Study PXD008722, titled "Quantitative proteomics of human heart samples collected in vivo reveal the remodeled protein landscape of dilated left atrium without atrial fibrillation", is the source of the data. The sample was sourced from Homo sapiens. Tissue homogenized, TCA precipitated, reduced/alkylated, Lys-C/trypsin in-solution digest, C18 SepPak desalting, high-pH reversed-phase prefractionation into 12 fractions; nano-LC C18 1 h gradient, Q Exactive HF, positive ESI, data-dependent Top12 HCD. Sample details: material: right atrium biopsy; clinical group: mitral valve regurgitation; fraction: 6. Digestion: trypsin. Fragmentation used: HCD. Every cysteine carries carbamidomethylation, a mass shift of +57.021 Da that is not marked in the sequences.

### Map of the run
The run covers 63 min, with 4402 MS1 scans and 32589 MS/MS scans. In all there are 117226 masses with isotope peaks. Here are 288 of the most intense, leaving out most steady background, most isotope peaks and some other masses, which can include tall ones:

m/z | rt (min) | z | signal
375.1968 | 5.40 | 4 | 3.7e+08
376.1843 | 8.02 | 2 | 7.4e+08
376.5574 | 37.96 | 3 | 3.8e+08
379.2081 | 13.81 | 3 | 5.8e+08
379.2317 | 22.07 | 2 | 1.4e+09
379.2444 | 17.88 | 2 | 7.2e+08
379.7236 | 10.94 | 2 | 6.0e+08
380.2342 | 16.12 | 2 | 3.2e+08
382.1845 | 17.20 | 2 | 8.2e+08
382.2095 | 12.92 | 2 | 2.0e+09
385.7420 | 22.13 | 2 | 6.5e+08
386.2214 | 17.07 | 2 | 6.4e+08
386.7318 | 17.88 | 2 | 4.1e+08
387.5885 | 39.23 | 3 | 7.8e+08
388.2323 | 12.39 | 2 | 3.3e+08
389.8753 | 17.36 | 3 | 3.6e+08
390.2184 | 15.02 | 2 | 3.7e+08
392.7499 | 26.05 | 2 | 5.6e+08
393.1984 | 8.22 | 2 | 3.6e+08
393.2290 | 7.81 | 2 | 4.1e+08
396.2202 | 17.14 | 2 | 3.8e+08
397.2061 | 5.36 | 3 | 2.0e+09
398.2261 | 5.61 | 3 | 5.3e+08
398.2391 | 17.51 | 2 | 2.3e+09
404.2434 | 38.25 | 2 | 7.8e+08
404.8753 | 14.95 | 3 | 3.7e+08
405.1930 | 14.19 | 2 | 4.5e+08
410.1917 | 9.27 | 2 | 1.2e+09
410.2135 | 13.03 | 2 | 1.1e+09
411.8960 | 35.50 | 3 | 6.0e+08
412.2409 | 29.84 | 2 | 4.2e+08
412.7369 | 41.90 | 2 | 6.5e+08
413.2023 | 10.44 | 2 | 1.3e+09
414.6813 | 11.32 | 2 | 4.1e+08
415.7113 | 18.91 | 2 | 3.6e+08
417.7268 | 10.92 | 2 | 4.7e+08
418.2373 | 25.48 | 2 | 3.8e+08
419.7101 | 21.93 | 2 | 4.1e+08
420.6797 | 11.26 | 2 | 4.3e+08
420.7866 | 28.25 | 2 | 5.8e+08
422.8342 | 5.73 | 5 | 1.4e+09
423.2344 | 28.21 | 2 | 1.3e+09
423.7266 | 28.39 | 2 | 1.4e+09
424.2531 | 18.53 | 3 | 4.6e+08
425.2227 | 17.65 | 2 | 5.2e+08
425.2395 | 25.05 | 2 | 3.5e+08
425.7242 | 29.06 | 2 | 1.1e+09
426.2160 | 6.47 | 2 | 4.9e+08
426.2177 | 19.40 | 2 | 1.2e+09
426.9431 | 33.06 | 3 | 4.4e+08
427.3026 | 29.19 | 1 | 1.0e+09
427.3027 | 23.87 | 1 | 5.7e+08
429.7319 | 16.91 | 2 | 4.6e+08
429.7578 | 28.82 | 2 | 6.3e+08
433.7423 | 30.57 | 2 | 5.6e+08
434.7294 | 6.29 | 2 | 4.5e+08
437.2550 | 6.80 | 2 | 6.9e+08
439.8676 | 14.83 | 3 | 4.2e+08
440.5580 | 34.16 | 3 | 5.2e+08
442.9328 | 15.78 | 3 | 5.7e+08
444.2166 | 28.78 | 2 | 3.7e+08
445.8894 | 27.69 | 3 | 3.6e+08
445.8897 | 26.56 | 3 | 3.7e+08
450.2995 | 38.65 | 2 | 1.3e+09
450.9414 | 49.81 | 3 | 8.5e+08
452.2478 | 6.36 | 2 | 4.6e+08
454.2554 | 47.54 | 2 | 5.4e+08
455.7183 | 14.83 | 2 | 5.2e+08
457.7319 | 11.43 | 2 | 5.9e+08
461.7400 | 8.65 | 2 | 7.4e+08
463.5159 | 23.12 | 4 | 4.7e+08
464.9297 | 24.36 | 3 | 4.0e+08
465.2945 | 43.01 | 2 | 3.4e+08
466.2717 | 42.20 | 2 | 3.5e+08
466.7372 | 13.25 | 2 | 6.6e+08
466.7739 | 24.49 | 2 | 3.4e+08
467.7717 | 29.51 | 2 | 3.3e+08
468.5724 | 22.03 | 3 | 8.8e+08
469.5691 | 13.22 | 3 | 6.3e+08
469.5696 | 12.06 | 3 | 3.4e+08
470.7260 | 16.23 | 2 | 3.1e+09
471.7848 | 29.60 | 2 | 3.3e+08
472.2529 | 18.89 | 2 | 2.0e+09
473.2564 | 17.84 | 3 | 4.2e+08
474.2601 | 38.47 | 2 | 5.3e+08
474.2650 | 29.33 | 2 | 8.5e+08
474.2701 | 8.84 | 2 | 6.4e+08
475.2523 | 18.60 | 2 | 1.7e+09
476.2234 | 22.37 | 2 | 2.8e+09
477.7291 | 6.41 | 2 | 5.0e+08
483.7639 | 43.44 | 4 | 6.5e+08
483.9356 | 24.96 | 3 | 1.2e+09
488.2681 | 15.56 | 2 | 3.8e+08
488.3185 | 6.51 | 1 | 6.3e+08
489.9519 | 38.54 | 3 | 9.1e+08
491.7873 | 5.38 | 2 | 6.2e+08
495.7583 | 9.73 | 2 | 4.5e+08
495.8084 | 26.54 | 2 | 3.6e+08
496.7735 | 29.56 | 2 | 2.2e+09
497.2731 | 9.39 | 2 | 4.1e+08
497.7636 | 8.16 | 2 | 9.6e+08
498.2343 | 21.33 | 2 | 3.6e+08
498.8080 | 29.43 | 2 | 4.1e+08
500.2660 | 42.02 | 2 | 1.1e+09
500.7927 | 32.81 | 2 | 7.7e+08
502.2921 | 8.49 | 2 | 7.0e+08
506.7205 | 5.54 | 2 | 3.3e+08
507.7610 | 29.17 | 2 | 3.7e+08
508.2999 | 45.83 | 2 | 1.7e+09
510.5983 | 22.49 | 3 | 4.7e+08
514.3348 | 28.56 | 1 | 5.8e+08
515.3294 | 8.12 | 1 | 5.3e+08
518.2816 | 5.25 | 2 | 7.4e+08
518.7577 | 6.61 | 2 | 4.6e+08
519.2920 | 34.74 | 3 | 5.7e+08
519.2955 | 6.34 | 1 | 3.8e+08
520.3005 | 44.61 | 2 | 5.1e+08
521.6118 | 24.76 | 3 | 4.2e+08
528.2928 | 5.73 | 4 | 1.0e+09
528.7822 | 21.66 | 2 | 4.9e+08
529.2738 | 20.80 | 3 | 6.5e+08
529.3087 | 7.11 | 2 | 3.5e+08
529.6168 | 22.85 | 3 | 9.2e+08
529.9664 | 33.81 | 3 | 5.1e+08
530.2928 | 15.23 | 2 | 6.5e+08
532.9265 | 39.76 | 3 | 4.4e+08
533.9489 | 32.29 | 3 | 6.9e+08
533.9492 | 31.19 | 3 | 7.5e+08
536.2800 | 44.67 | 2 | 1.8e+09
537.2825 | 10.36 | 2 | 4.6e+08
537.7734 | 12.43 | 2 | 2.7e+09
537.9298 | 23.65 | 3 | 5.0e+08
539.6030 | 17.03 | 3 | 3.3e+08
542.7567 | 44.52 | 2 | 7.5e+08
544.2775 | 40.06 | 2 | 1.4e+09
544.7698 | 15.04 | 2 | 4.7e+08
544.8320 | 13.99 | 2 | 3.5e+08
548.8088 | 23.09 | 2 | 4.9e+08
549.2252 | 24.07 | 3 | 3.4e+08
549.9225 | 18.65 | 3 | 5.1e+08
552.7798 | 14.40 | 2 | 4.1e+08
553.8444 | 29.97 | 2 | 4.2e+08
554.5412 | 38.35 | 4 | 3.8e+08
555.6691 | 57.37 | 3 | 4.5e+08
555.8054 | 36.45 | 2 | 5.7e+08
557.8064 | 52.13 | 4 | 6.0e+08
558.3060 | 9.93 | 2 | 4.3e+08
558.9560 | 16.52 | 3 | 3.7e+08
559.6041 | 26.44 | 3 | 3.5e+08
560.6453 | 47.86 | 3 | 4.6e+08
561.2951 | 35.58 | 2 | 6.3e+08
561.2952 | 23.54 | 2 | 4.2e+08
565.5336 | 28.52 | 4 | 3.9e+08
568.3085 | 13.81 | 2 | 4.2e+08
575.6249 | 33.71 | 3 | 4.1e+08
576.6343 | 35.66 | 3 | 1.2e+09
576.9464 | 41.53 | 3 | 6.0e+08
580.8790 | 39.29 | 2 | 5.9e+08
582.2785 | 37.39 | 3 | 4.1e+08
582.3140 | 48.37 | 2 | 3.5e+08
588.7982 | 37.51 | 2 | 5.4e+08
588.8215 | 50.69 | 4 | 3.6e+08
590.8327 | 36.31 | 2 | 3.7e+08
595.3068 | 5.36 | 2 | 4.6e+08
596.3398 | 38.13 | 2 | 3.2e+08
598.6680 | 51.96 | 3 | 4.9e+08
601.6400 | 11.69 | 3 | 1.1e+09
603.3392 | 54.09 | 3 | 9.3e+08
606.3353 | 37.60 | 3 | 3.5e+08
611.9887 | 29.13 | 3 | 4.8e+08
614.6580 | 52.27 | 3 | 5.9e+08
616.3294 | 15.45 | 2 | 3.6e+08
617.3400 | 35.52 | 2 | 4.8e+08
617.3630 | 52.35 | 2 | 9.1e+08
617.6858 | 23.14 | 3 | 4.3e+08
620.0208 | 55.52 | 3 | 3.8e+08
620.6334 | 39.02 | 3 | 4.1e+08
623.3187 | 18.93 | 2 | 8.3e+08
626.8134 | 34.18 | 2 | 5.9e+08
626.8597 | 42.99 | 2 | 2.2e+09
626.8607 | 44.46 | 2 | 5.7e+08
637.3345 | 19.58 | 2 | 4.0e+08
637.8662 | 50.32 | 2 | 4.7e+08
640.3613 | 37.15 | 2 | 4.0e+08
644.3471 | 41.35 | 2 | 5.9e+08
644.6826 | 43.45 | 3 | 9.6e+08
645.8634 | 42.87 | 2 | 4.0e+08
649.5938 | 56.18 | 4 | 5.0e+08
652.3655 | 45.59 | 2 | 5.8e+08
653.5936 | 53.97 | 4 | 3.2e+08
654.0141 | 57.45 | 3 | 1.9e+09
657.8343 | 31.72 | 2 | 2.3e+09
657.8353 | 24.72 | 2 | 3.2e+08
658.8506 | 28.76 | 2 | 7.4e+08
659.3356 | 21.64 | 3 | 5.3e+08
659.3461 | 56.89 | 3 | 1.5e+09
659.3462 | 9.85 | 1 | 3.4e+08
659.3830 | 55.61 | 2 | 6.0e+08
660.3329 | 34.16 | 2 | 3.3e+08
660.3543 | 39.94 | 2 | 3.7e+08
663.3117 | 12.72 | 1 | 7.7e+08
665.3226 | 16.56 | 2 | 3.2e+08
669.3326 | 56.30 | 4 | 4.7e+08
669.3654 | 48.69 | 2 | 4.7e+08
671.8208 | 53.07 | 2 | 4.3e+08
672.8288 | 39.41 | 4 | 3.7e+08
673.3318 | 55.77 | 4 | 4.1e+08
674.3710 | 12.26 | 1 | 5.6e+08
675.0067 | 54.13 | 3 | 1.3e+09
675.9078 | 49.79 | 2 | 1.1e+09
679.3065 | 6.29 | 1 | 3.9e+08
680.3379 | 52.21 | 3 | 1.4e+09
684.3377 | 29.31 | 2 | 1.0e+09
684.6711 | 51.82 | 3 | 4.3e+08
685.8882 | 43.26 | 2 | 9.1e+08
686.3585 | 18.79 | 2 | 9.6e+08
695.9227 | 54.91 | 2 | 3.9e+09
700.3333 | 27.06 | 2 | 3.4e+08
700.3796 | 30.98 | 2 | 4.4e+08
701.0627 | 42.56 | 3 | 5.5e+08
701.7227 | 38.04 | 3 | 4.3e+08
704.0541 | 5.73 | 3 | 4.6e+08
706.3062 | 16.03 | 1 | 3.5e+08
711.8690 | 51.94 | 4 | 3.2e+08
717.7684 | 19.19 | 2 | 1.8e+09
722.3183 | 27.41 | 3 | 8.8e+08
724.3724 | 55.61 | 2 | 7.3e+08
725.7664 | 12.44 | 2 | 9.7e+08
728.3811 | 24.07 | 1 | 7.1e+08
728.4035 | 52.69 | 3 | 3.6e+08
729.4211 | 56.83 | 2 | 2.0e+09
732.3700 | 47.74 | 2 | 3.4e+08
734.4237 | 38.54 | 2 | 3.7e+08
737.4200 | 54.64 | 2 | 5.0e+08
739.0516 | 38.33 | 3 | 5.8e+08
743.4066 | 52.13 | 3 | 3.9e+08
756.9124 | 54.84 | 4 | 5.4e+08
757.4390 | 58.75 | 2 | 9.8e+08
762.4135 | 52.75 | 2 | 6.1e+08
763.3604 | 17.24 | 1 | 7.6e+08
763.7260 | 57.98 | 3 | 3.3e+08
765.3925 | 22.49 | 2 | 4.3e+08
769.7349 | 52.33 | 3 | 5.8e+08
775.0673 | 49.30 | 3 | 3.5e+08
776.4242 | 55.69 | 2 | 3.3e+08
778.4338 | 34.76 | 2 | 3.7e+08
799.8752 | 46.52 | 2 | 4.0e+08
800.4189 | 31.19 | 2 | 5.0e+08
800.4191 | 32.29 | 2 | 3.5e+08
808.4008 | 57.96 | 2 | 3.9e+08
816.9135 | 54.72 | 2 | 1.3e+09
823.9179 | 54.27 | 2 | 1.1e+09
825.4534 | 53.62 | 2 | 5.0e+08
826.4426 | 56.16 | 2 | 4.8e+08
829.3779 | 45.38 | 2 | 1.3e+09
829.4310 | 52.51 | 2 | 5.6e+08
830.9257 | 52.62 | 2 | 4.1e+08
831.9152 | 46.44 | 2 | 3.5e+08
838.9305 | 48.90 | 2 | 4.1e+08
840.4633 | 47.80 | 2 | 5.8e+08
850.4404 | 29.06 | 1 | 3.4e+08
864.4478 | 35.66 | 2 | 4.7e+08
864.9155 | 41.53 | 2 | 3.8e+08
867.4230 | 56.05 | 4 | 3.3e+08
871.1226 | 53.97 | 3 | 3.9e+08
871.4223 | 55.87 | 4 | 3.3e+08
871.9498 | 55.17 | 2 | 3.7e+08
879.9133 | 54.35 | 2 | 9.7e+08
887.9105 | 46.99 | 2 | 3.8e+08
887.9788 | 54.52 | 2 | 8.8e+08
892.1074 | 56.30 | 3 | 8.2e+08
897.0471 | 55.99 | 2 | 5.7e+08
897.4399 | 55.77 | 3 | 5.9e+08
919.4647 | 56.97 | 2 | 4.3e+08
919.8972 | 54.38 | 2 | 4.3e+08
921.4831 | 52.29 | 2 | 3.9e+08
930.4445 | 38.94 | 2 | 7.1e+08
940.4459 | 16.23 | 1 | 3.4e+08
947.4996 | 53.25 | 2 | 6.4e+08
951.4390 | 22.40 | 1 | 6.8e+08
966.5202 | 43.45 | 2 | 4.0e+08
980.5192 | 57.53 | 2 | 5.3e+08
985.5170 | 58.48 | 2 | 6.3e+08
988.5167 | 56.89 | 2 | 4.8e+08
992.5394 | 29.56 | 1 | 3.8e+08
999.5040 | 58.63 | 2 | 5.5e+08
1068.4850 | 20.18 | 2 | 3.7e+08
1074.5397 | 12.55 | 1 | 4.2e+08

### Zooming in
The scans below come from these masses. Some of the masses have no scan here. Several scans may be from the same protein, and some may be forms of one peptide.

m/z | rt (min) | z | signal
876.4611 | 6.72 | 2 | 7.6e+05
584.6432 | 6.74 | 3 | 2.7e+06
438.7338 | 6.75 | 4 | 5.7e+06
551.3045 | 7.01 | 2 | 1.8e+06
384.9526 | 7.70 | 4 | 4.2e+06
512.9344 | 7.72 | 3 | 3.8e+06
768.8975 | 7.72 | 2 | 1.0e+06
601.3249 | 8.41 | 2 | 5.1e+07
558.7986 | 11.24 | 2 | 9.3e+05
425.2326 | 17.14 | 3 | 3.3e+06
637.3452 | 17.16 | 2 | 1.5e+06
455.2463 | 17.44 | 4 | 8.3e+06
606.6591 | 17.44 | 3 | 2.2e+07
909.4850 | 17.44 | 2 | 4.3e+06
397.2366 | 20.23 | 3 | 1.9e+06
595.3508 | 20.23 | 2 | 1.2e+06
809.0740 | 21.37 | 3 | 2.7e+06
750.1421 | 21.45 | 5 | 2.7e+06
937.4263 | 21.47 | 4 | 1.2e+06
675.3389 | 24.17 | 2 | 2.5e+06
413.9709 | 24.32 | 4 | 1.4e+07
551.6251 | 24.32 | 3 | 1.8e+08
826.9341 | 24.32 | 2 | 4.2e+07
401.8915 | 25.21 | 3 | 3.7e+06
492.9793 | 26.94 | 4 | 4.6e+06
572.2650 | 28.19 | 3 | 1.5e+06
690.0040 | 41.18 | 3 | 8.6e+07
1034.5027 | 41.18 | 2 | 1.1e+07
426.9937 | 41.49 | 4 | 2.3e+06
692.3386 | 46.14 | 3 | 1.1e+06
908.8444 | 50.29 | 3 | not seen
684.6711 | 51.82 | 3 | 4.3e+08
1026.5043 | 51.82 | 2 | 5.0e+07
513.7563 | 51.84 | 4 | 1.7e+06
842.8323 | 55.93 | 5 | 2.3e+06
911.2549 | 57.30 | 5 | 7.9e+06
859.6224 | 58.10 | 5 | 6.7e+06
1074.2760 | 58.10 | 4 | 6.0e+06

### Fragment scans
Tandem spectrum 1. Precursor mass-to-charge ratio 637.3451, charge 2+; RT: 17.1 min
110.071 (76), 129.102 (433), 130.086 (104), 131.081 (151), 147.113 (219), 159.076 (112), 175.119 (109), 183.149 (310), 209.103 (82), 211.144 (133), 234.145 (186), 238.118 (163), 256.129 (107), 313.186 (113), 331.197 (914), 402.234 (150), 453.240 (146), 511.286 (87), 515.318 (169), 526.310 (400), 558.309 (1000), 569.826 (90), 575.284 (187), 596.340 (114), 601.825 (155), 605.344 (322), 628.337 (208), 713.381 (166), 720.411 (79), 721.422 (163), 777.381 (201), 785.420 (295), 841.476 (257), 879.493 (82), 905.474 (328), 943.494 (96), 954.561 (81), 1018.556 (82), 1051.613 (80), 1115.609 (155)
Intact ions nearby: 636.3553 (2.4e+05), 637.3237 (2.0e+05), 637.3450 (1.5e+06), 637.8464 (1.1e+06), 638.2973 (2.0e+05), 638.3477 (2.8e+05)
Marked peaks: y1-H2O at 129.102; y1-NH3 at 130.086; a2 at 131.081; y1 at 147.113; b2 at 159.076; int(PI-CO) at 183.149; int(PI) at 211.144; y2 at 234.145; b3-H2O at 238.118; b3 at 256.129; y3-H2O at 313.186; y3 at 331.197; y4 at 402.234; y8^2 at 453.240; y5 at 515.318; y10-CH4SO^2 at 526.310; y10^2 at 558.309; y11-CH4SO^2 at 569.826; y11^2 at 601.825; parent-CH4SO^2 at 605.344; parent-H2O^2 at 628.337; y7-CH4SO at 713.381; y7 at 777.381; y8-CH4SO at 841.476; b9-CH4SO at 879.493; y8 at 905.474; b9 at 943.494; y9-CH4SO at 954.561; y9 at 1018.556; y10-CH4SO at 1051.613; y10 at 1115.609
Top hit: ASPIKM[Oxidation]DLAPSK
Estimated confidence: 0.99

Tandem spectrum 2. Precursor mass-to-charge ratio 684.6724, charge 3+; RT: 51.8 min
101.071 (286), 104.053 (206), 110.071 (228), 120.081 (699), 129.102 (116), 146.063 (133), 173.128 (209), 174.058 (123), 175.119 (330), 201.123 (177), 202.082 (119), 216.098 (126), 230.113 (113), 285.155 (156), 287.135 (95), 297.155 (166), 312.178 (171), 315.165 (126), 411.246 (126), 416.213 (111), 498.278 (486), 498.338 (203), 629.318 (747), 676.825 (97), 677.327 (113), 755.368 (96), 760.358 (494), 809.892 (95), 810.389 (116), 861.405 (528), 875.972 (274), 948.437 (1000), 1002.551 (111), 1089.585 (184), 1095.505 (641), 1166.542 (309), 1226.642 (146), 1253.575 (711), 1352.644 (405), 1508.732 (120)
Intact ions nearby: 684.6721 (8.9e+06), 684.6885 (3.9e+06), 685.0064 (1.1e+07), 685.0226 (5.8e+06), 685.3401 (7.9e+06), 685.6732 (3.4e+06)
Marked peaks: imm(Q) at 101.071; imm(M) at 104.053; imm(H) at 110.071; imm(F) at 120.081; a2 at 173.128; y1 at 175.119; b2 at 201.123; int(SN) at 202.082; int(NT) at 216.098; int(TQ) at 230.113; int(QGV) at 285.155; int(TQG) at 287.135; b3-H2O at 297.155; y2 at 312.178; b3 at 315.165; y3 at 411.246; b4 at 416.213; y4 at 498.278; y5 at 629.318; y12^2 at 676.825; y12^2 iso1 at 677.327; y6 at 760.358; y15-H2O^2 at 809.892; y15-NH3^2 at 810.389; y7 at 861.405; y8 at 948.437; y9 at 1095.505; y10 at 1166.542; y11 at 1253.575; y12 at 1352.644; y14 at 1508.732
Top hit: LSNTQGVVSAFSTMMSVHR
Estimated confidence: 0.99

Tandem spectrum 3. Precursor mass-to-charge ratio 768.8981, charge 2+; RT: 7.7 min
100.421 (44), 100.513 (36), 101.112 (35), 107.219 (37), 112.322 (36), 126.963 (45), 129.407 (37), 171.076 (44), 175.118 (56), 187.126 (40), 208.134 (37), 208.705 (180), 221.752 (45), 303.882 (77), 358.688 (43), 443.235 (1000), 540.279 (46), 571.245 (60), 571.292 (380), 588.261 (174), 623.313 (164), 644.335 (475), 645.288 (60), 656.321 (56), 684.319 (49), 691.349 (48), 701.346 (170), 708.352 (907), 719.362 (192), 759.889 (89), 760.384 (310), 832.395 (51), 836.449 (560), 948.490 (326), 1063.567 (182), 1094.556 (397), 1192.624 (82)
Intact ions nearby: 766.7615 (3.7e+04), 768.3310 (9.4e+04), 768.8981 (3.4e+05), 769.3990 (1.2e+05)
Marked peaks: y1 at 175.118; y5 at 443.235; y6 at 571.292; b6 at 588.261; b7-NH3 at 684.319; b7 at 701.346; y7 at 708.352; y14^2 at 719.362; parent-H2O^2 at 759.889; parent-NH3^2 at 760.384; y8 at 836.449; b9-H2O at 948.490; y10 at 1063.567; b10 at 1094.556; y11 at 1192.624
Top hit: VGSTENIKHQPGGGR
Estimated confidence: 0.99

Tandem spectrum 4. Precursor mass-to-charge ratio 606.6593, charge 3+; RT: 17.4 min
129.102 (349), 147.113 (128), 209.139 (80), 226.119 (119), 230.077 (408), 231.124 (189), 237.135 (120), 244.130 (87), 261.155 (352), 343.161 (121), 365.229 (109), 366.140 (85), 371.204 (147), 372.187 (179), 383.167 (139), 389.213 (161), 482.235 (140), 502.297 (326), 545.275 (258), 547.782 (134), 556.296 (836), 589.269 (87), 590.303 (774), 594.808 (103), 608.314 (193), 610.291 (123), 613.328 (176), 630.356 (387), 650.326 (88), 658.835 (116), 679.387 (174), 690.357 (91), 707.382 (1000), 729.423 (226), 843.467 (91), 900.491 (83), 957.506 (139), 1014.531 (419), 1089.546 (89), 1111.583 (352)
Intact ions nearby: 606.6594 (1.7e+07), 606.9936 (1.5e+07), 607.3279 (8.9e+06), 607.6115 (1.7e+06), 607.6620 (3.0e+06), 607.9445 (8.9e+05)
Marked peaks: y1-H2O at 129.102; y1 at 147.113; int(HV-CO) at 209.139; b2 at 230.077; int(HV) at 237.135; y2-NH3 at 244.130; y2 at 261.155; b3 at 343.161; int(KHV) at 365.229; y3-H2O at 371.204; y3-NH3 at 372.187; int(PGGGN) at 383.167; y3 at 389.213; int(PGGGNV) at 482.235; y4 at 502.297; b11^2 at 545.275; y11-NH3^2 at 547.782; y11^2 at 556.296; b5-H2O at 590.303; b12^2 at 594.808; b5 at 608.314; y5-NH3 at 613.328; y5 at 630.356; b13-NH3^2 at 650.326; b13^2 at 658.835; a6 at 679.387; b6-NH3 at 690.357; b6 at 707.382; y6 at 729.423; y7 at 843.467; y8 at 900.491; y9 at 957.506; y10 at 1014.531; b11 at 1089.546; y11 at 1111.583
Top hit: DNIKHVPGGGNVQIQNK
Estimated confidence: 0.99

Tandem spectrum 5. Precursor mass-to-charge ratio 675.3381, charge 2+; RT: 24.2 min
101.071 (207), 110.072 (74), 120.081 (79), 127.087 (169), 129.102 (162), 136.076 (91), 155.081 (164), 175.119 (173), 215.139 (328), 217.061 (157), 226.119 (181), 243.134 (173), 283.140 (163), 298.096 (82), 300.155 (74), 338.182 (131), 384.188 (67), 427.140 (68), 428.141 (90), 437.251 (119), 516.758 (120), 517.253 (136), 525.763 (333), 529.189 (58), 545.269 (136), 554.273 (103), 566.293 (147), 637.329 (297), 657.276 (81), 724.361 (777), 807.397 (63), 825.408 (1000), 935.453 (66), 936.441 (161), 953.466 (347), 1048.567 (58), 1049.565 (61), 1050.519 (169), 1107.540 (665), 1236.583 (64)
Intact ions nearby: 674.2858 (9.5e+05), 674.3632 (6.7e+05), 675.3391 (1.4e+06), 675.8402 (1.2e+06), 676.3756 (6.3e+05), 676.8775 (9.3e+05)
Marked peaks: imm(Q) at 101.071; int(GP-CO) at 127.087; imm(Y) at 136.076; int(GP) at 155.081; y1 at 175.119; a2 at 215.139; int(PQ) at 226.119; b2 at 243.134; int(GPQ) at 283.140; b3 at 300.155; y2 at 338.182; int(GPQT) at 384.188; y3 at 437.251; y9-H2O^2 at 516.758; y9-NH3^2 at 517.253; y9^2 at 525.763; y10-H2O^2 at 545.269; y10^2 at 554.273; y4 at 566.293; y5 at 637.329; y6 at 724.361; y7-H2O at 807.397; y7 at 825.408; y8-H2O at 935.453; y8-NH3 at 936.441; y8 at 953.466; y9 at 1050.519; y10 at 1107.540; y11 at 1236.583
Top hit: LQ[Deamidated]GPQTSAEVYR
Estimated confidence: 0.99

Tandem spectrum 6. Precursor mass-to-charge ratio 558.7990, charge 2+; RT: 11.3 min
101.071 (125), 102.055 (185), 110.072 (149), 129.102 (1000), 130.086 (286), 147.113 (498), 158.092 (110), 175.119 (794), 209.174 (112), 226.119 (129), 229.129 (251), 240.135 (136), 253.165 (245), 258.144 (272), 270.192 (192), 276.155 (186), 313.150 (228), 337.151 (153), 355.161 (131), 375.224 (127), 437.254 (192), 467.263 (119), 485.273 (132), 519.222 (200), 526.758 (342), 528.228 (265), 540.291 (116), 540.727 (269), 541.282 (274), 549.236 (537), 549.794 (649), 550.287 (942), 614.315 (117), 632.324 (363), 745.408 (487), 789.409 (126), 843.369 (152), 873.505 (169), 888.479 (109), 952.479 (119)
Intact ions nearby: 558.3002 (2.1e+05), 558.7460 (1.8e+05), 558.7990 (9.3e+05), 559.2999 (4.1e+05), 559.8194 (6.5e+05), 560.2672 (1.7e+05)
Marked peaks: a1 at 101.071; imm(E) at 102.055; y1-H2O at 129.102; y1-NH3 at 130.086; y1 at 147.113; y2-H2O at 258.144; y2 at 276.155; b3-NH3 at 355.161; y3 at 375.224; y7^2 at 437.254; b4-H2O at 467.263; b4 at 485.273; parent-H2O^2 at 549.794; parent-NH3^2 at 550.287; b5 at 614.315; y5 at 632.324; y6 at 745.408; y7 at 873.505; b8-H2O at 952.479
Top hit: QN[Deamidated]KLEQVEK
Estimated confidence: 0.60
Close rivals: Q[Deamidated]NKLEQVEK - 0.40

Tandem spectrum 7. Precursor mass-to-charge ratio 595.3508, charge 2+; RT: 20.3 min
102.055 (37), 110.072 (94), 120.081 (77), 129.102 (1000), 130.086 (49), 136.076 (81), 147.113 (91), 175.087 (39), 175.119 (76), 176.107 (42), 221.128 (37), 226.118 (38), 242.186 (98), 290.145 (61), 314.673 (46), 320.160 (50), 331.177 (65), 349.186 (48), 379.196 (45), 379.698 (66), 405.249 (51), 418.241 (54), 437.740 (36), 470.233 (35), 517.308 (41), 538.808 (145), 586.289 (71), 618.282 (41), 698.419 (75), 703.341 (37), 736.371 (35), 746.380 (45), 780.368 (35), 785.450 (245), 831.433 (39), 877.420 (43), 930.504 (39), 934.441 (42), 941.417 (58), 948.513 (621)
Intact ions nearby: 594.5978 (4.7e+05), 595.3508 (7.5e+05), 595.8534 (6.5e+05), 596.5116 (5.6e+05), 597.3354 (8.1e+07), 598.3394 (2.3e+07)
Marked peaks: y1-H2O at 129.102; y1-NH3 at 130.086; imm(Y) at 136.076; y1 at 147.113; b2 at 242.186; int(KYS) at 379.196; b3 at 405.249; y10^2 at 538.808; y7 at 698.419; y8 at 785.450; b8 at 831.433; y9-H2O at 930.504; y9 at 948.513
Top hit: IKYSGGPQIVK
Estimated confidence: 0.99

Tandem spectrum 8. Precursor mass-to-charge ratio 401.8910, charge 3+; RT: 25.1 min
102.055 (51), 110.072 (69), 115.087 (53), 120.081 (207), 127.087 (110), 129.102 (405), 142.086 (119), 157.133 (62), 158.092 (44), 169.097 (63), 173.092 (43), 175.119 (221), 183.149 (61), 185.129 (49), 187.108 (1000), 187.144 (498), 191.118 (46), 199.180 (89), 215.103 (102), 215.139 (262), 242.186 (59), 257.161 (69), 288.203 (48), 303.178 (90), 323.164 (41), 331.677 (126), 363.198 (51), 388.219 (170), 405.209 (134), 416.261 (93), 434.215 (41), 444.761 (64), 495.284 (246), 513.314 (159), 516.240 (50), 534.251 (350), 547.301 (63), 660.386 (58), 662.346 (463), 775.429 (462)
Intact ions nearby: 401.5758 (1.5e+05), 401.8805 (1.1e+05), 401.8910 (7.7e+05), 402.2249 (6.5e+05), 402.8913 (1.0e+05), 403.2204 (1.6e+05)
Marked peaks: imm(E) at 102.055; y1-NH3 at 158.092; y1 at 175.119; a2 at 187.108; int(TL-CO) at 187.144; b2 at 215.103; int(TL) at 215.139; int(LK) at 242.186; y5-NH3^2 at 323.164; y5^2 at 331.677; y6^2 at 388.219; y3 at 405.209; y7^2 at 444.761; y8^2 at 495.284; y4-H2O at 516.240; y4 at 534.251; y5 at 662.346; y6 at 775.429
Top hit: DVTLLKETER
Estimated confidence: 0.99

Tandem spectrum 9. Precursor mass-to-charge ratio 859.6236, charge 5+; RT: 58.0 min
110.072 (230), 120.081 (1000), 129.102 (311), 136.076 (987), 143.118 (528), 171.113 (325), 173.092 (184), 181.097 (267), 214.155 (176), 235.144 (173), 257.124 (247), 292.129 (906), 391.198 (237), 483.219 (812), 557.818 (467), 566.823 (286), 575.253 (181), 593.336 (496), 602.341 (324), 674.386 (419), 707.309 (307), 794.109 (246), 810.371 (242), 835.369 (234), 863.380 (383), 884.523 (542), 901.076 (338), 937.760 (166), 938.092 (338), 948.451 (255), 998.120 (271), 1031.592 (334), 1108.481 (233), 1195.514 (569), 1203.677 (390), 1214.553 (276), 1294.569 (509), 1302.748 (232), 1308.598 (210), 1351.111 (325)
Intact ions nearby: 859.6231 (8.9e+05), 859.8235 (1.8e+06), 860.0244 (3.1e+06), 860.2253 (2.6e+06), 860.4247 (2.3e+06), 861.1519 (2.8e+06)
Marked peaks: imm(H) at 110.072; imm(F) at 120.081; imm(Y) at 136.076; a2 at 143.118; b2 at 171.113; int(TA) at 173.092; y2 at 257.124; int(YQ) at 292.129; int(DKF) at 391.198; y4 at 483.219; b10-H2O^2 at 557.818; b10^2 at 566.823; b11-H2O^2 at 593.336; b11^2 at 602.341; b6 at 674.386; y6 at 707.309; y7 at 835.369; y21^3 at 863.380; b8 at 884.523; y22^3 at 901.076; y8 at 948.451; y24^3 at 998.120; b9 at 1031.592; y9 at 1108.481; y10 at 1195.514; b11 at 1203.677; y20^2 at 1214.553; y21^2 at 1294.569; b12 at 1302.748; y11 at 1308.598; y22^2 at 1351.111
Top hit: GLLDKFPLFTAVYQICYESRPVQEMLSCLQSHPEHT
Estimated confidence: 0.99

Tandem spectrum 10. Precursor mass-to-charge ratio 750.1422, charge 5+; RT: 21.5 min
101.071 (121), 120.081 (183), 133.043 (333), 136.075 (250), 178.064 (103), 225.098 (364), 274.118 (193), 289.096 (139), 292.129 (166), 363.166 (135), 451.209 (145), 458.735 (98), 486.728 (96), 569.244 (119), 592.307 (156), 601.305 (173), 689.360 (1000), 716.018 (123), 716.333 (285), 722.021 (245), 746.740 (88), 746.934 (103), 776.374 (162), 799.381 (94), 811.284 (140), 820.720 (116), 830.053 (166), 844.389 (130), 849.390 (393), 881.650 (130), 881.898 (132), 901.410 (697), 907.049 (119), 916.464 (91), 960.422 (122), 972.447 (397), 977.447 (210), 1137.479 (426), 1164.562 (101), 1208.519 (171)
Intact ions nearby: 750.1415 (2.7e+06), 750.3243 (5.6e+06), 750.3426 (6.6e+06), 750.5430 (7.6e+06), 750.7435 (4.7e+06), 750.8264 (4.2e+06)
Marked peaks: imm(Q) at 101.071; imm(C(cam)) at 133.043; imm(Y) at 136.075; b2 at 225.098; int(CQ) at 289.096; y8^2 at 451.209; b9^2 at 458.735; y9^2 at 486.728; y5 at 601.305; y6 at 716.333; b20^3 at 722.021; parent-NH3^5 at 746.740; parent-NH3^5 iso1 at 746.934; b21^3 at 776.374; b8-H2O at 799.381; y7 at 844.389; y8 at 901.410; b9 at 916.464; y9 at 972.447
Top hit: SHGPTHSLVIHDVRPEDQGTYCCQAGQDSTHTR
Estimated confidence: 0.90
Likely co-fragmented peptide: GSFACQCPPGYQK, charge 2, m/z 750.32; its peaks: b3 at 292.129; b4 at 363.166; y5 at 592.307; y6 at 689.360; b7 at 811.284; y7 at 849.390; y8 at 977.447; y9 at 1137.479; y10 at 1208.519

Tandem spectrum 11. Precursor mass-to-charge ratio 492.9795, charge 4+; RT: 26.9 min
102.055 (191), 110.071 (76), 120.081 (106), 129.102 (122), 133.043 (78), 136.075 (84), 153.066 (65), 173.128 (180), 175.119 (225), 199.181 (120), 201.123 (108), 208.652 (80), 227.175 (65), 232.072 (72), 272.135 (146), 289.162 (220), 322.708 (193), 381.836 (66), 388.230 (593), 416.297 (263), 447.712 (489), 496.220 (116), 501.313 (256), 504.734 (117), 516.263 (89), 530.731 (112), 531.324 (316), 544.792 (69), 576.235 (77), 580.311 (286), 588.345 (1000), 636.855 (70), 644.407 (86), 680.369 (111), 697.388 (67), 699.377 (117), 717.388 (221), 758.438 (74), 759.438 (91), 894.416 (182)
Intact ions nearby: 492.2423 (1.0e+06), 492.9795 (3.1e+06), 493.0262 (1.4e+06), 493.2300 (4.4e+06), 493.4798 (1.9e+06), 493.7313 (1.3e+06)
Marked peaks: none
Top hit: none found

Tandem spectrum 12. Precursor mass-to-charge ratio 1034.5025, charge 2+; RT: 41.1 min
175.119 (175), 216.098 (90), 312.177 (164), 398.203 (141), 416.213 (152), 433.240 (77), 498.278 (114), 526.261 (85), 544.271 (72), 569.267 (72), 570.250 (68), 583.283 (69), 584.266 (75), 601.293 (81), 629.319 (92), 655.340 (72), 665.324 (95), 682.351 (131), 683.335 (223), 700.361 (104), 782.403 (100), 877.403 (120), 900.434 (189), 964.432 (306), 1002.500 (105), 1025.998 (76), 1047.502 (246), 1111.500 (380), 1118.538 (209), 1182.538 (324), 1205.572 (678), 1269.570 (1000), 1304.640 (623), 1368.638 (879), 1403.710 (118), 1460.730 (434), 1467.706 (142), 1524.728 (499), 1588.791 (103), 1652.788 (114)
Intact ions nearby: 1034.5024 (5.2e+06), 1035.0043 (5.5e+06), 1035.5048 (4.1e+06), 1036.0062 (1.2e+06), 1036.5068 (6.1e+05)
Relative to scan 2, the neutral mass is about 16.00 Da heavier. Shared peaks include that scan's b4, y1, y2, y4 and y5. Shifted by that mass: that scan's y7 to 877.403, y8 to 964.432, y9 to 1111.500, y10 to 1182.538, y11 to 1269.570.
Marked peaks: y1 at 175.119; int(NT) at 216.098; y2 at 312.177; b4-H2O at 398.203; b4 at 416.213; y4 at 498.278; b5-H2O at 526.261; b5 at 544.271; b6-H2O at 583.283; b6-NH3 at 584.266; b6 at 601.293; y5 at 629.319; b7-H2O at 682.351; b7-NH3 at 683.335; b7 at 700.361; b8-NH3 at 782.403; y7 at 877.403; y8-CH4SO at 900.434; y8 at 964.432; parent-CH4SO^2 at 1002.500; y9-CH4SO at 1047.502; y9 at 1111.500; y10-CH4SO at 1118.538; y10 at 1182.538; y11-CH4SO at 1205.572; y11 at 1269.570; y12-CH4SO at 1304.640; y12 at 1368.638; y13-CH4SO at 1403.710; y14-CH4SO at 1460.730; y13 at 1467.706; y14 at 1524.728; y15-CH4SO at 1588.791; y15 at 1652.788
Top hit: LSNTQGVVSAFSTM[Oxidation]MSVHR
Estimated confidence: 0.90
Close rivals: LSNTQGVVSAFSTMM[Oxidation]SVHR - 0.10

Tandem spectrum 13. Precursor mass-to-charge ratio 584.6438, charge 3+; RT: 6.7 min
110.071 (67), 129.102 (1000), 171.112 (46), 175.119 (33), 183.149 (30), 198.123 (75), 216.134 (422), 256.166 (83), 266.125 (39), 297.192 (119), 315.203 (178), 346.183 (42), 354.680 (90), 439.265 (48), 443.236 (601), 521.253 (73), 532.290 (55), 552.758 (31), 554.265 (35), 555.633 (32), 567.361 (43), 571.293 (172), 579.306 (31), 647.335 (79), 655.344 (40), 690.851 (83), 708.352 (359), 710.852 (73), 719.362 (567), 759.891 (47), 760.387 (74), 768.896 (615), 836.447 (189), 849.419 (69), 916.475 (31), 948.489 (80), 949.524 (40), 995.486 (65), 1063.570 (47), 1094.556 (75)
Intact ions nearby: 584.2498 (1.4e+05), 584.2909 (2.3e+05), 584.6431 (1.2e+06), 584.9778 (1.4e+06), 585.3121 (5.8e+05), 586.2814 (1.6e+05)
Compared with scan 3, this peptide measures about 215.13 Da heavier. The peaks in common include that scan's y1, y5, y6, y7, y8, y10 and y14^2. Shifted by that mass: that scan's b7 to 916.475 (b9 here).
Marked peaks: imm(H) at 110.071; y1 at 175.119; b2-H2O at 198.123; b2 at 216.134; int(HQ) at 266.125; b3-H2O at 297.192; b3 at 315.203; y4 at 346.183; y7^2 at 354.680; y5 at 443.236; y10^2 at 532.290; y6-NH3 at 554.265; y16^3 at 555.633; y6 at 571.293; y12^2 at 647.335; b12^2 at 655.344; y13^2 at 690.851; y7 at 708.352; y14-NH3^2 at 710.852; y14^2 at 719.362; y15-H2O^2 at 759.891; y15-NH3^2 at 760.387; y15^2 at 768.896; y8 at 836.447; b9 at 916.475; y9 at 949.524; y10 at 1063.570
Top hit: SKVGSTENIKHQPGGGR
Estimated confidence: 0.99

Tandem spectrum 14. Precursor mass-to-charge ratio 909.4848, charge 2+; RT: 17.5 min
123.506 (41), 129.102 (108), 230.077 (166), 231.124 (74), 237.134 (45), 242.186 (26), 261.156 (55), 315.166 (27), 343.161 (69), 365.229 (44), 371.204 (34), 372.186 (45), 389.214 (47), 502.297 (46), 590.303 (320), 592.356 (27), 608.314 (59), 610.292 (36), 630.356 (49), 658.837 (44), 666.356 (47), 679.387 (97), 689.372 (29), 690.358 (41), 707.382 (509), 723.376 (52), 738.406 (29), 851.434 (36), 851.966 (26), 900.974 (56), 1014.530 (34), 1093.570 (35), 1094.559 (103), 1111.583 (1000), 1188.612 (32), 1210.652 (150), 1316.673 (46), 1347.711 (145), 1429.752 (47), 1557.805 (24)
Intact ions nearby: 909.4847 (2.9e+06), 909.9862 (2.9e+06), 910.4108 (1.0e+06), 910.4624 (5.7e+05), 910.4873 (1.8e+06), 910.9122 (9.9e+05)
Same neutral mass as scan 4, in a different charge state and at about the same time. Shared peaks include that scan's b6, b13^2, y2, y3, y4, y5, y10 and y11.
Marked peaks: y1-H2O at 129.102; b2 at 230.077; int(HV) at 237.134; int(IK) at 242.186; y2 at 261.156; a3 at 315.166; b3 at 343.161; int(KHV) at 365.229; y3-H2O at 371.204; y3-NH3 at 372.186; y3 at 389.214; y4 at 502.297; b5-H2O at 590.303; b5 at 608.314; y5 at 630.356; b13^2 at 658.837; a6 at 679.387; b6-H2O at 689.372; b6-NH3 at 690.358; b6 at 707.382; y14^2 at 738.406; y16^2 at 851.966; parent-NH3^2 at 900.974; y10 at 1014.530; y11-NH3 at 1094.559; y11 at 1111.583; b12 at 1188.612; y12 at 1210.652; b13 at 1316.673; y13 at 1347.711; b14 at 1429.752; b15 at 1557.805
Top hit: DNIKHVPGGGNVQIQNK
Estimated confidence: 0.99

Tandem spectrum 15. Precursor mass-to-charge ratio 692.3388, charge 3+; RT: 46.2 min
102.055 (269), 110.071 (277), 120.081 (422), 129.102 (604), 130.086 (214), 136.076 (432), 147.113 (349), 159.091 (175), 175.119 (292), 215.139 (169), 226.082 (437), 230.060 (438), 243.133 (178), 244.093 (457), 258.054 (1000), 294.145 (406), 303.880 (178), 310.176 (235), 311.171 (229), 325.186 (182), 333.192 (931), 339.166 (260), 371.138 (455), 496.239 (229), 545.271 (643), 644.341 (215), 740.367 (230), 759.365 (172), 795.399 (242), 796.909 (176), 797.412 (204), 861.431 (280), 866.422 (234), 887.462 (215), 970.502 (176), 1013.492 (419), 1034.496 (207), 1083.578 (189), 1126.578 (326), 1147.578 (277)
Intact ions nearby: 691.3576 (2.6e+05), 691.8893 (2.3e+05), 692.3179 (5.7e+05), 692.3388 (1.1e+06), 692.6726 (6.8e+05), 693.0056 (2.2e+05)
Marked peaks: a1 at 102.055; y1-H2O at 129.102; y1-NH3 at 130.086; y1 at 147.113; imm(W) at 159.091; b2-H2O at 226.082; b2 at 244.093; y2 at 333.192; b3-H2O at 339.166; y4 at 545.271; y5 at 644.341; y6 at 759.365; y13^2 at 795.399; y7 at 887.462; y8-CH4SO at 970.502; y8 at 1034.496; y9-CH4SO at 1083.578; y9 at 1147.578
Top hit: ENLEEEAIIM[Oxidation]KDVPDWK
Estimated confidence: 0.99

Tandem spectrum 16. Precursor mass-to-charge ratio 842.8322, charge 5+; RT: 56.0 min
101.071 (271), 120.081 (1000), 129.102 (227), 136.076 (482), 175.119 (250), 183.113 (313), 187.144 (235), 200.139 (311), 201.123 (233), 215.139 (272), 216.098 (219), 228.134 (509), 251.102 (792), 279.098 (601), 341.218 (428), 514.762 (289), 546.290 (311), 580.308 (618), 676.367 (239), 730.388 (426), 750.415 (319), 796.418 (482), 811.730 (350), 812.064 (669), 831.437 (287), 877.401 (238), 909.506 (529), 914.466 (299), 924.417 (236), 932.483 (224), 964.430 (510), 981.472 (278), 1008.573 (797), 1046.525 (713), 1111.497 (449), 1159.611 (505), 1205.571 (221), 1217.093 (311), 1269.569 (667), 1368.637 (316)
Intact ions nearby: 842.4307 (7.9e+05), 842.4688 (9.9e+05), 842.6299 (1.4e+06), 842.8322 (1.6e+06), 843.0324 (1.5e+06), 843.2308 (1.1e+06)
Marked peaks: imm(Q) at 101.071; imm(F) at 120.081; y1 at 175.119; int(LS-H2O) at 183.113; int(LT-CO) at 187.144; int(NL-CO) at 200.139; int(LS) at 201.123; int(LT) at 215.139; int(TN) at 216.098; int(NL) at 228.134; int(NLI) at 341.218; b9-H2O^2 at 514.762; b10^2 at 580.308; b6 at 730.388; b13^2 at 750.415; b7 at 831.437; y7 at 877.401; b8 at 932.483; y8 at 964.430; b9 at 1046.525; y9 at 1111.497; b10 at 1159.611; y11-CH4SO at 1205.571; y11 at 1269.569; y12 at 1368.637
Top hit: ERFSPLTTNLINLLAEN[Deamidated]GRLSNTQGVVSAFSTMM[Oxidation]SVHR isolated at M+2
Estimated confidence: 0.70
Close rivals: ERFSPLTTNLINLLAENGRLSN[Deamidated]TQGVVSAFSTMM[Oxidation]SVHR isolated at M+2 - 0.15

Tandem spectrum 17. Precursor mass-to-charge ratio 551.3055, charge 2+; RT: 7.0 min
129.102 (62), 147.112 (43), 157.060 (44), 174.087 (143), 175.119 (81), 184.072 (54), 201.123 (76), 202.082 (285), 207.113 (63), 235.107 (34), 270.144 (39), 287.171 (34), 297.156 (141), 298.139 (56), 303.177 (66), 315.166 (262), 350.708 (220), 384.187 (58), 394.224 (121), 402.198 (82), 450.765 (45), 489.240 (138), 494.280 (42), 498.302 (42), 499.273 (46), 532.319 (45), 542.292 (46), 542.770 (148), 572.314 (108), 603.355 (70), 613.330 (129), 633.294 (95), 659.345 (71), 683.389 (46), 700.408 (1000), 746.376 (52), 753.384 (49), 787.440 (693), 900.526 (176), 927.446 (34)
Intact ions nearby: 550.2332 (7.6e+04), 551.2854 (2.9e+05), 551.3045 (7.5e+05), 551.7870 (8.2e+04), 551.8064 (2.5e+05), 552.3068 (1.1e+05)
Marked peaks: y1-H2O at 129.102; y1 at 147.112; a2 at 174.087; b2-H2O at 184.072; int(SL) at 201.123; b2 at 202.082; int(PAT) at 270.144; a3 at 287.171; b3-H2O at 297.156; b3-NH3 at 298.139; b3 at 315.166; y6^2 at 350.708; b4-H2O at 384.187; y7^2 at 394.224; b4 at 402.198; y8^2 at 450.765; y9^2 at 494.280; y4 at 532.319; parent-H2O^2 at 542.292; y5 at 603.355; y6 at 700.408; y7 at 787.440; y8 at 900.526
Top hit: NSLSPATQRK
Estimated confidence: 0.99

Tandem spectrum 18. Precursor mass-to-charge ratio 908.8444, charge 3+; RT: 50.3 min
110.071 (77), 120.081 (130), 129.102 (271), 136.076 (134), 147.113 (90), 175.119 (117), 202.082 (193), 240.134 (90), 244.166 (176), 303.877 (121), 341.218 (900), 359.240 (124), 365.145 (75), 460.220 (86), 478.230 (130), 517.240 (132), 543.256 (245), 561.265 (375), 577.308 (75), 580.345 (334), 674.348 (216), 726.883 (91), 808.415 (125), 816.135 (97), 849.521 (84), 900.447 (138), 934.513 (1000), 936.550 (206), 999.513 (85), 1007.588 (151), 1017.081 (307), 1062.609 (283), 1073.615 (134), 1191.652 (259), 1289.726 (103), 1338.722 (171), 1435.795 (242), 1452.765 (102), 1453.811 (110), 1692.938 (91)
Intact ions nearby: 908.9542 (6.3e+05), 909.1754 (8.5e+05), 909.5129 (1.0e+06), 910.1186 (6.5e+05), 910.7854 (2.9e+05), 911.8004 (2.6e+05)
Marked peaks: y1-H2O at 129.102; y1 at 147.113; int(PAA) at 240.134; y2 at 244.166; y3 at 341.218; b5-H2O at 460.220; b5 at 478.230; b6-H2O at 561.265; y6 at 580.345; b7-H2O at 674.348; y9 at 849.521; y10 at 936.550; y11 at 1007.588; y21^2 at 1017.081; y22^2 at 1073.615; b13 at 1289.726; y15 at 1435.795
Top hit: [Gln->pyro-Glu]-QPAPTTIGGLNKKPMSLASGLVPAAPPK
Estimated confidence: 0.90

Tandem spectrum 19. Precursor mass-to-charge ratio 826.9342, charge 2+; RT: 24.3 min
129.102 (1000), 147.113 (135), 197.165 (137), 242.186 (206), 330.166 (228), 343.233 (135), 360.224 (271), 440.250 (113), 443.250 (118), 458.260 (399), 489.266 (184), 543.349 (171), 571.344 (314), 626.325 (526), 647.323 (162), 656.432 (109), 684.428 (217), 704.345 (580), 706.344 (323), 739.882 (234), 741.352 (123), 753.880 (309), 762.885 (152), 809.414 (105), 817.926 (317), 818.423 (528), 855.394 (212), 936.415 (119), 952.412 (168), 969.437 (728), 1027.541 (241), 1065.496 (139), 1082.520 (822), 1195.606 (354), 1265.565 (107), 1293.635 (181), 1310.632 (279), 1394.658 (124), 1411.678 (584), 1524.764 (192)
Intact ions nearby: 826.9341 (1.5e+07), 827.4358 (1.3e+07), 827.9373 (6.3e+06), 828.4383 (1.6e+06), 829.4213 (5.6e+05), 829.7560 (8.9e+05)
Marked peaks: y1-H2O at 129.102; y1 at 147.113; b2 at 242.186; int(LTD) at 330.166; b3 at 343.233; y3 at 360.224; b4-H2O at 440.250; int(LTDI) at 443.250; b4 at 458.260; y4 at 489.266; a5 at 543.349; b5 at 571.344; y5 at 626.325; b11^2 at 647.323; a6 at 656.432; b6 at 684.428; b12^2 at 704.345; y12^2 at 706.344; y6 at 741.352; b13^2 at 753.880; y13^2 at 762.885; parent-H2O^2 at 817.926; parent-NH3^2 at 818.423; y7 at 855.394; y8-NH3 at 952.412; y8 at 969.437; b9 at 1027.541; y9-NH3 at 1065.496; y9 at 1082.520; y10 at 1195.606; b11 at 1293.635; y11 at 1310.632; y12-NH3 at 1394.658; y12 at 1411.678; y13 at 1524.764
Top hit: KLTDIINNDHENVK
Estimated confidence: 0.99

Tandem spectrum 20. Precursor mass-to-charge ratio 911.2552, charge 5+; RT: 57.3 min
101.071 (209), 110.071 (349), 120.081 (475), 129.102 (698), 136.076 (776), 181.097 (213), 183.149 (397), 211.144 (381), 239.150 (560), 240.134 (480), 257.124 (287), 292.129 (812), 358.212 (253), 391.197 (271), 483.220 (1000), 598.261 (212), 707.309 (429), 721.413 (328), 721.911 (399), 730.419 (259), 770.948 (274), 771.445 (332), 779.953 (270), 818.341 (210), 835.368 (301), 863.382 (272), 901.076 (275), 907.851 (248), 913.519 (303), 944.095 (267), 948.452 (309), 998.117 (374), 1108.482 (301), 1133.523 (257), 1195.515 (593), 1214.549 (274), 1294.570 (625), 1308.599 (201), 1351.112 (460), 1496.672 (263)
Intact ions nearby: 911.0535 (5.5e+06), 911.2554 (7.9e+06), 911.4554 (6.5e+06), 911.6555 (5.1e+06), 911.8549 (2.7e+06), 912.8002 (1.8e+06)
Marked peaks: a1 at 101.071; imm(H) at 110.071; b2-H2O^2 at 120.081; imm(Y) at 136.076; int(PL-CO) at 183.149; int(PL) at 211.144; b2-H2O at 239.150; b2-NH3 at 240.134; y2 at 257.124; int(YQ) at 292.129; int(FPL) at 358.212; int(DKF) at 391.197; y4 at 483.220; y10^2 at 598.261; y6 at 707.309; b13-H2O^2 at 721.413; b13-NH3^2 at 721.911; b13^2 at 730.419; b14-H2O^2 at 770.948; b14-NH3^2 at 771.445; b14^2 at 779.953; y7-NH3 at 818.341; y7 at 835.368; y21^3 at 863.382; y22^3 at 901.076; b8-NH3 at 913.519; y8 at 948.452; y24^3 at 998.117; y9 at 1108.482; y10 at 1195.515; y20^2 at 1214.549; y21^2 at 1294.570; y11 at 1308.599; y22^2 at 1351.112; y24^2 at 1496.672
Top hit: QKGLLDKFPLFTAVYQICYESRPVQEMLSCLQSHPEHT isolated at M+2
Estimated confidence: 0.90

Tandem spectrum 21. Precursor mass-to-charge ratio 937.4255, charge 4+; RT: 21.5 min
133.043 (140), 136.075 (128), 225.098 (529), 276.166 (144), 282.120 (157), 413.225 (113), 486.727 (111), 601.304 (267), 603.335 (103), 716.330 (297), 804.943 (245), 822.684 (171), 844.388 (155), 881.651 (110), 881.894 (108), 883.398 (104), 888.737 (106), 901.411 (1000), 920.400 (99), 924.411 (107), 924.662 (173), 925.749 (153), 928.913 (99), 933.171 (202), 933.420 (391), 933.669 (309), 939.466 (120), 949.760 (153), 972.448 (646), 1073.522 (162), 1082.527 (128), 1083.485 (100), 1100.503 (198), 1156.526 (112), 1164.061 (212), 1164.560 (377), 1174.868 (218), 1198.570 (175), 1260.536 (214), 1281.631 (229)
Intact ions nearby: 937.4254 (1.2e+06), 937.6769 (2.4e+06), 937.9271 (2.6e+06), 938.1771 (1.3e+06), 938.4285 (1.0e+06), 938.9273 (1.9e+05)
The same neutral mass as scan 10, at another charge and at about the same time. The peaks in common include scan 10's b2, y5, y6, y7, y8, y9 and y9^2.
Marked peaks: imm(C(cam)) at 133.043; imm(Y) at 136.075; b2 at 225.098; y2 at 276.166; b3 at 282.120; y3 at 413.225; y9^2 at 486.727; y5 at 601.304; y6 at 716.330; y21^3 at 822.684; y7 at 844.388; y8-H2O at 883.398; y8 at 901.411; b24^3 at 925.749; parent-NH3^4 at 933.171; parent-NH3^4 iso1 at 933.420; parent-NH3^4 iso2 at 933.669; b17^2 at 939.466; y9 at 972.448; b20-H2O^2 at 1073.522; b20^2 at 1082.527; y10-NH3 at 1083.485; y10 at 1100.503; b21^2 at 1164.061; b21^2 iso1 at 1164.560; y31^3 at 1174.868; y11 at 1260.536; b12 at 1281.631
Top hit: SHGPTHSLVIHDVRPEDQGTYCCQAGQDSTHTR
Estimated confidence: 0.90

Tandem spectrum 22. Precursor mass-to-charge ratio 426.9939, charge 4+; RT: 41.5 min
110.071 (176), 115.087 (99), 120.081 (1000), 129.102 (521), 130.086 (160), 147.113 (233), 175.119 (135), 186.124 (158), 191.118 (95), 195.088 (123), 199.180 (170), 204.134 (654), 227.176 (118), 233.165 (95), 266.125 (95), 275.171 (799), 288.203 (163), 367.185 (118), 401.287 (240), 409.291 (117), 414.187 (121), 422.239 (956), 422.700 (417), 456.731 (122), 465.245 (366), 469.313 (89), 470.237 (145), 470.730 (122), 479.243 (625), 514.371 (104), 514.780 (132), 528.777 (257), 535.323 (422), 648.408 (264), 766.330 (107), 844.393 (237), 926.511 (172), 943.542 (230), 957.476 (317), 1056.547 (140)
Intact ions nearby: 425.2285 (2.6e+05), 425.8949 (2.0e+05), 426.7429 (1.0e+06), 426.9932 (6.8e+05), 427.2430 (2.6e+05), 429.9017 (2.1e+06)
Marked peaks: imm(H) at 110.071; imm(F) at 120.081; y1-H2O at 129.102; y1-NH3 at 130.086; y1 at 147.113; y2-H2O at 186.124; int(LI-CO) at 199.180; y2 at 204.134; int(LI) at 227.176; y3 at 275.171; b7-NH3^2 at 414.187; y4 at 422.239; b7^2 at 422.700; b8-H2O^2 at 470.237; b8-NH3^2 at 470.730; b8^2 at 479.243; b9^2 at 528.777; y5 at 535.323; y6 at 648.408; b7 at 844.393; b8 at 957.476; b9 at 1056.547
Top hit: FKSHTDQLVLIFAGK isolated at M+1
Estimated confidence: 0.99

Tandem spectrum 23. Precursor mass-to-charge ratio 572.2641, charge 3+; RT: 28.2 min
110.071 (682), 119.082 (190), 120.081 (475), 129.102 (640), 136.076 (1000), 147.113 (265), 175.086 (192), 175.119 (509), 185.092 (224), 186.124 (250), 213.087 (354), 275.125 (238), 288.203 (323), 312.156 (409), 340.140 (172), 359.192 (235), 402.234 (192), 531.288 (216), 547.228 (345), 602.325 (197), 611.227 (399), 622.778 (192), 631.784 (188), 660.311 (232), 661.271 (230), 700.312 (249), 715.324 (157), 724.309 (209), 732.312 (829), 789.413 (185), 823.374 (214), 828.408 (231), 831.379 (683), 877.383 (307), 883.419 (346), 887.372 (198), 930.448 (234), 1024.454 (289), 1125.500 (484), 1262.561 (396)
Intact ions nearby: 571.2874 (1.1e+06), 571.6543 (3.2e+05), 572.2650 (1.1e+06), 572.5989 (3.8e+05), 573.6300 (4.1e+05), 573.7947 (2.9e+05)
Marked peaks: imm(Y) at 136.076; y1 at 175.119; y4-CH4SO at 547.228; y4 at 611.227; y5-CH4SO at 660.311; b7 at 715.324; y5 at 724.309; y6-CH4SO at 823.374; b8 at 828.408; y6 at 887.372
Top hit: LKADDDGIYLCEM[Oxidation]R
Estimated confidence: 0.90

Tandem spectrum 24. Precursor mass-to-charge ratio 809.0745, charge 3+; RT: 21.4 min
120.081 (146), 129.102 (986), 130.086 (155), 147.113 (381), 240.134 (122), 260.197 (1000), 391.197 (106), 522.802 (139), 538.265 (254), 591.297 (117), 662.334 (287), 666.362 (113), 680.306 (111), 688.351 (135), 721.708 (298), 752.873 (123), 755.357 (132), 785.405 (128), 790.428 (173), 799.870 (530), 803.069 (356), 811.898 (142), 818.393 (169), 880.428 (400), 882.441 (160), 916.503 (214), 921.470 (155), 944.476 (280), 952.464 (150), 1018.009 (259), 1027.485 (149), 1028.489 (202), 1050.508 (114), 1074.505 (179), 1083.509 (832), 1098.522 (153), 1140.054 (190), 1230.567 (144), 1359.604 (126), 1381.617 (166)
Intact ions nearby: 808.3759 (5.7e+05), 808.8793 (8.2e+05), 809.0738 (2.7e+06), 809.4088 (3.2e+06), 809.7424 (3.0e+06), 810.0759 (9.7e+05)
Marked peaks: none
Top hit: none found

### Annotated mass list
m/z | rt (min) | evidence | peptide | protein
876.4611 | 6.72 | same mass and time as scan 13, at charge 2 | SKVGSTENIKHQPGGGR | MAP4
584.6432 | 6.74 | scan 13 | SKVGSTENIKHQPGGGR | MAP4
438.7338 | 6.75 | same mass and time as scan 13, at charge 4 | SKVGSTENIKHQPGGGR | MAP4
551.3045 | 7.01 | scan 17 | NSLSPATQRK | LMOD1
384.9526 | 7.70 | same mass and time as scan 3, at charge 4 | VGSTENIKHQPGGGR | MAP4
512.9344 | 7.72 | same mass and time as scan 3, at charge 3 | VGSTENIKHQPGGGR | MAP4
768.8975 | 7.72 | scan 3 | VGSTENIKHQPGGGR | MAP4
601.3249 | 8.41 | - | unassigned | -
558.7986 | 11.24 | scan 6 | QN[Deamidated]KLEQVEK (site uncertain) | ATP5PO
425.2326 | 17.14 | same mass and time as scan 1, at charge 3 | ASPIKM[Oxidation]DLAPSK | MAP4
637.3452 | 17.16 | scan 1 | ASPIKM[Oxidation]DLAPSK | MAP4
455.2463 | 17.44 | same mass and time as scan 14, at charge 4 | DNIKHVPGGGNVQIQNK | MAP4
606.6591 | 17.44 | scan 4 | DNIKHVPGGGNVQIQNK | MAP4
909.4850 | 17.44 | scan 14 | DNIKHVPGGGNVQIQNK | MAP4
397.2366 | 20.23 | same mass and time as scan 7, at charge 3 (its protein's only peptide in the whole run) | IKYSGGPQIVK | PPP2R5D (rests on one peptide)
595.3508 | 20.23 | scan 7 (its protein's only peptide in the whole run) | IKYSGGPQIVK | PPP2R5D (rests on one peptide)
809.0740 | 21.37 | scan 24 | unassigned | -
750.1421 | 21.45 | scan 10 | SHGPTHSLVIHDVRPEDQGTYCCQAGQDSTHTR | OBSL1
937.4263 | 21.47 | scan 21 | SHGPTHSLVIHDVRPEDQGTYCCQAGQDSTHTR | OBSL1
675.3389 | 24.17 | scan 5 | LQ[Deamidated]GPQTSAEVYR | GPD1L
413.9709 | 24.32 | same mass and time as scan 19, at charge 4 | KLTDIINNDHENVK | GPD1L
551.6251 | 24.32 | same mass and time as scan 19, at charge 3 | KLTDIINNDHENVK | GPD1L
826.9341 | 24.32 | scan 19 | KLTDIINNDHENVK | GPD1L
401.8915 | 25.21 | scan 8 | DVTLLKETER | MAP4
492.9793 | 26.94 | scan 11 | unassigned | -
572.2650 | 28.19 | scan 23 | LKADDDGIYLCEM[Oxidation]R | OBSL1
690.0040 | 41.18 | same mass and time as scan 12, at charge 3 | LSNTQGVVSAFSTM[Oxidation]MSVHR (site uncertain) | ATP5PO
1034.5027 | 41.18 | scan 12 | LSNTQGVVSAFSTM[Oxidation]MSVHR (site uncertain) | ATP5PO
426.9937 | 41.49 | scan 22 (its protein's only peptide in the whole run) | FKSHTDQLVLIFAGK isolated at M+1 | UBQLN1 (rests on one peptide)
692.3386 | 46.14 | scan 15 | ENLEEEAIIM[Oxidation]KDVPDWK | NDUFA13
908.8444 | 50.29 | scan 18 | [Gln->pyro-Glu]-QPAPTTIGGLNKKPMSLASGLVPAAPPK | MAP4
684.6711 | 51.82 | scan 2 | LSNTQGVVSAFSTMMSVHR | ATP5PO
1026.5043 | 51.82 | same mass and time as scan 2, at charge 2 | LSNTQGVVSAFSTMMSVHR | ATP5PO
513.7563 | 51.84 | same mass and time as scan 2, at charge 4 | LSNTQGVVSAFSTMMSVHR | ATP5PO
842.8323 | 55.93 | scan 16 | ERFSPLTTNLINLLAEN[Deamidated]GRLSNTQGVVSAFSTMM[Oxidation]SVHR isolated at M+2 (uncertain) | ATP5PO
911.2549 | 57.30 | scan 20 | QKGLLDKFPLFTAVYQICYESRPVQEMLSCLQSHPEHT isolated at M+2 | GPD1L
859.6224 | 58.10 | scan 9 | GLLDKFPLFTAVYQICYESRPVQEMLSCLQSHPEHT | GPD1L
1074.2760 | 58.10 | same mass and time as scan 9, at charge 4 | GLLDKFPLFTAVYQICYESRPVQEMLSCLQSHPEHT | GPD1L

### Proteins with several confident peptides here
- Scans 1, 3, 4, 8, 13, 14 and 18: 6 peptides of Microtubule-associated protein 4 (MAP4, P27816). These scans cover residues 347-368, 727-754, 937-953 and 1012-1028 of its 1152 residues.
- Scans 2, 6, 12 and 16: 3 peptides of ATP synthase peripheral stalk subunit OSCP, mitochondrial (ATP5PO, P48047). These scans cover residues 52-60 and 99-136 of its 213 residues.
- Scans 5, 9, 19 and 20: 4 peptides of Glycerol-3-phosphate dehydrogenase 1-like protein (GPD1L, Q8N335). These scans cover residues 51-64, 299-310 and 314-351 of its 351 residues.
- Scans 10, 21 and 23: 2 peptides of Obscurin-like protein 1 (OBSL1, O75147). These scans cover residues 402-415 and 1858-1890 of its 1896 residues.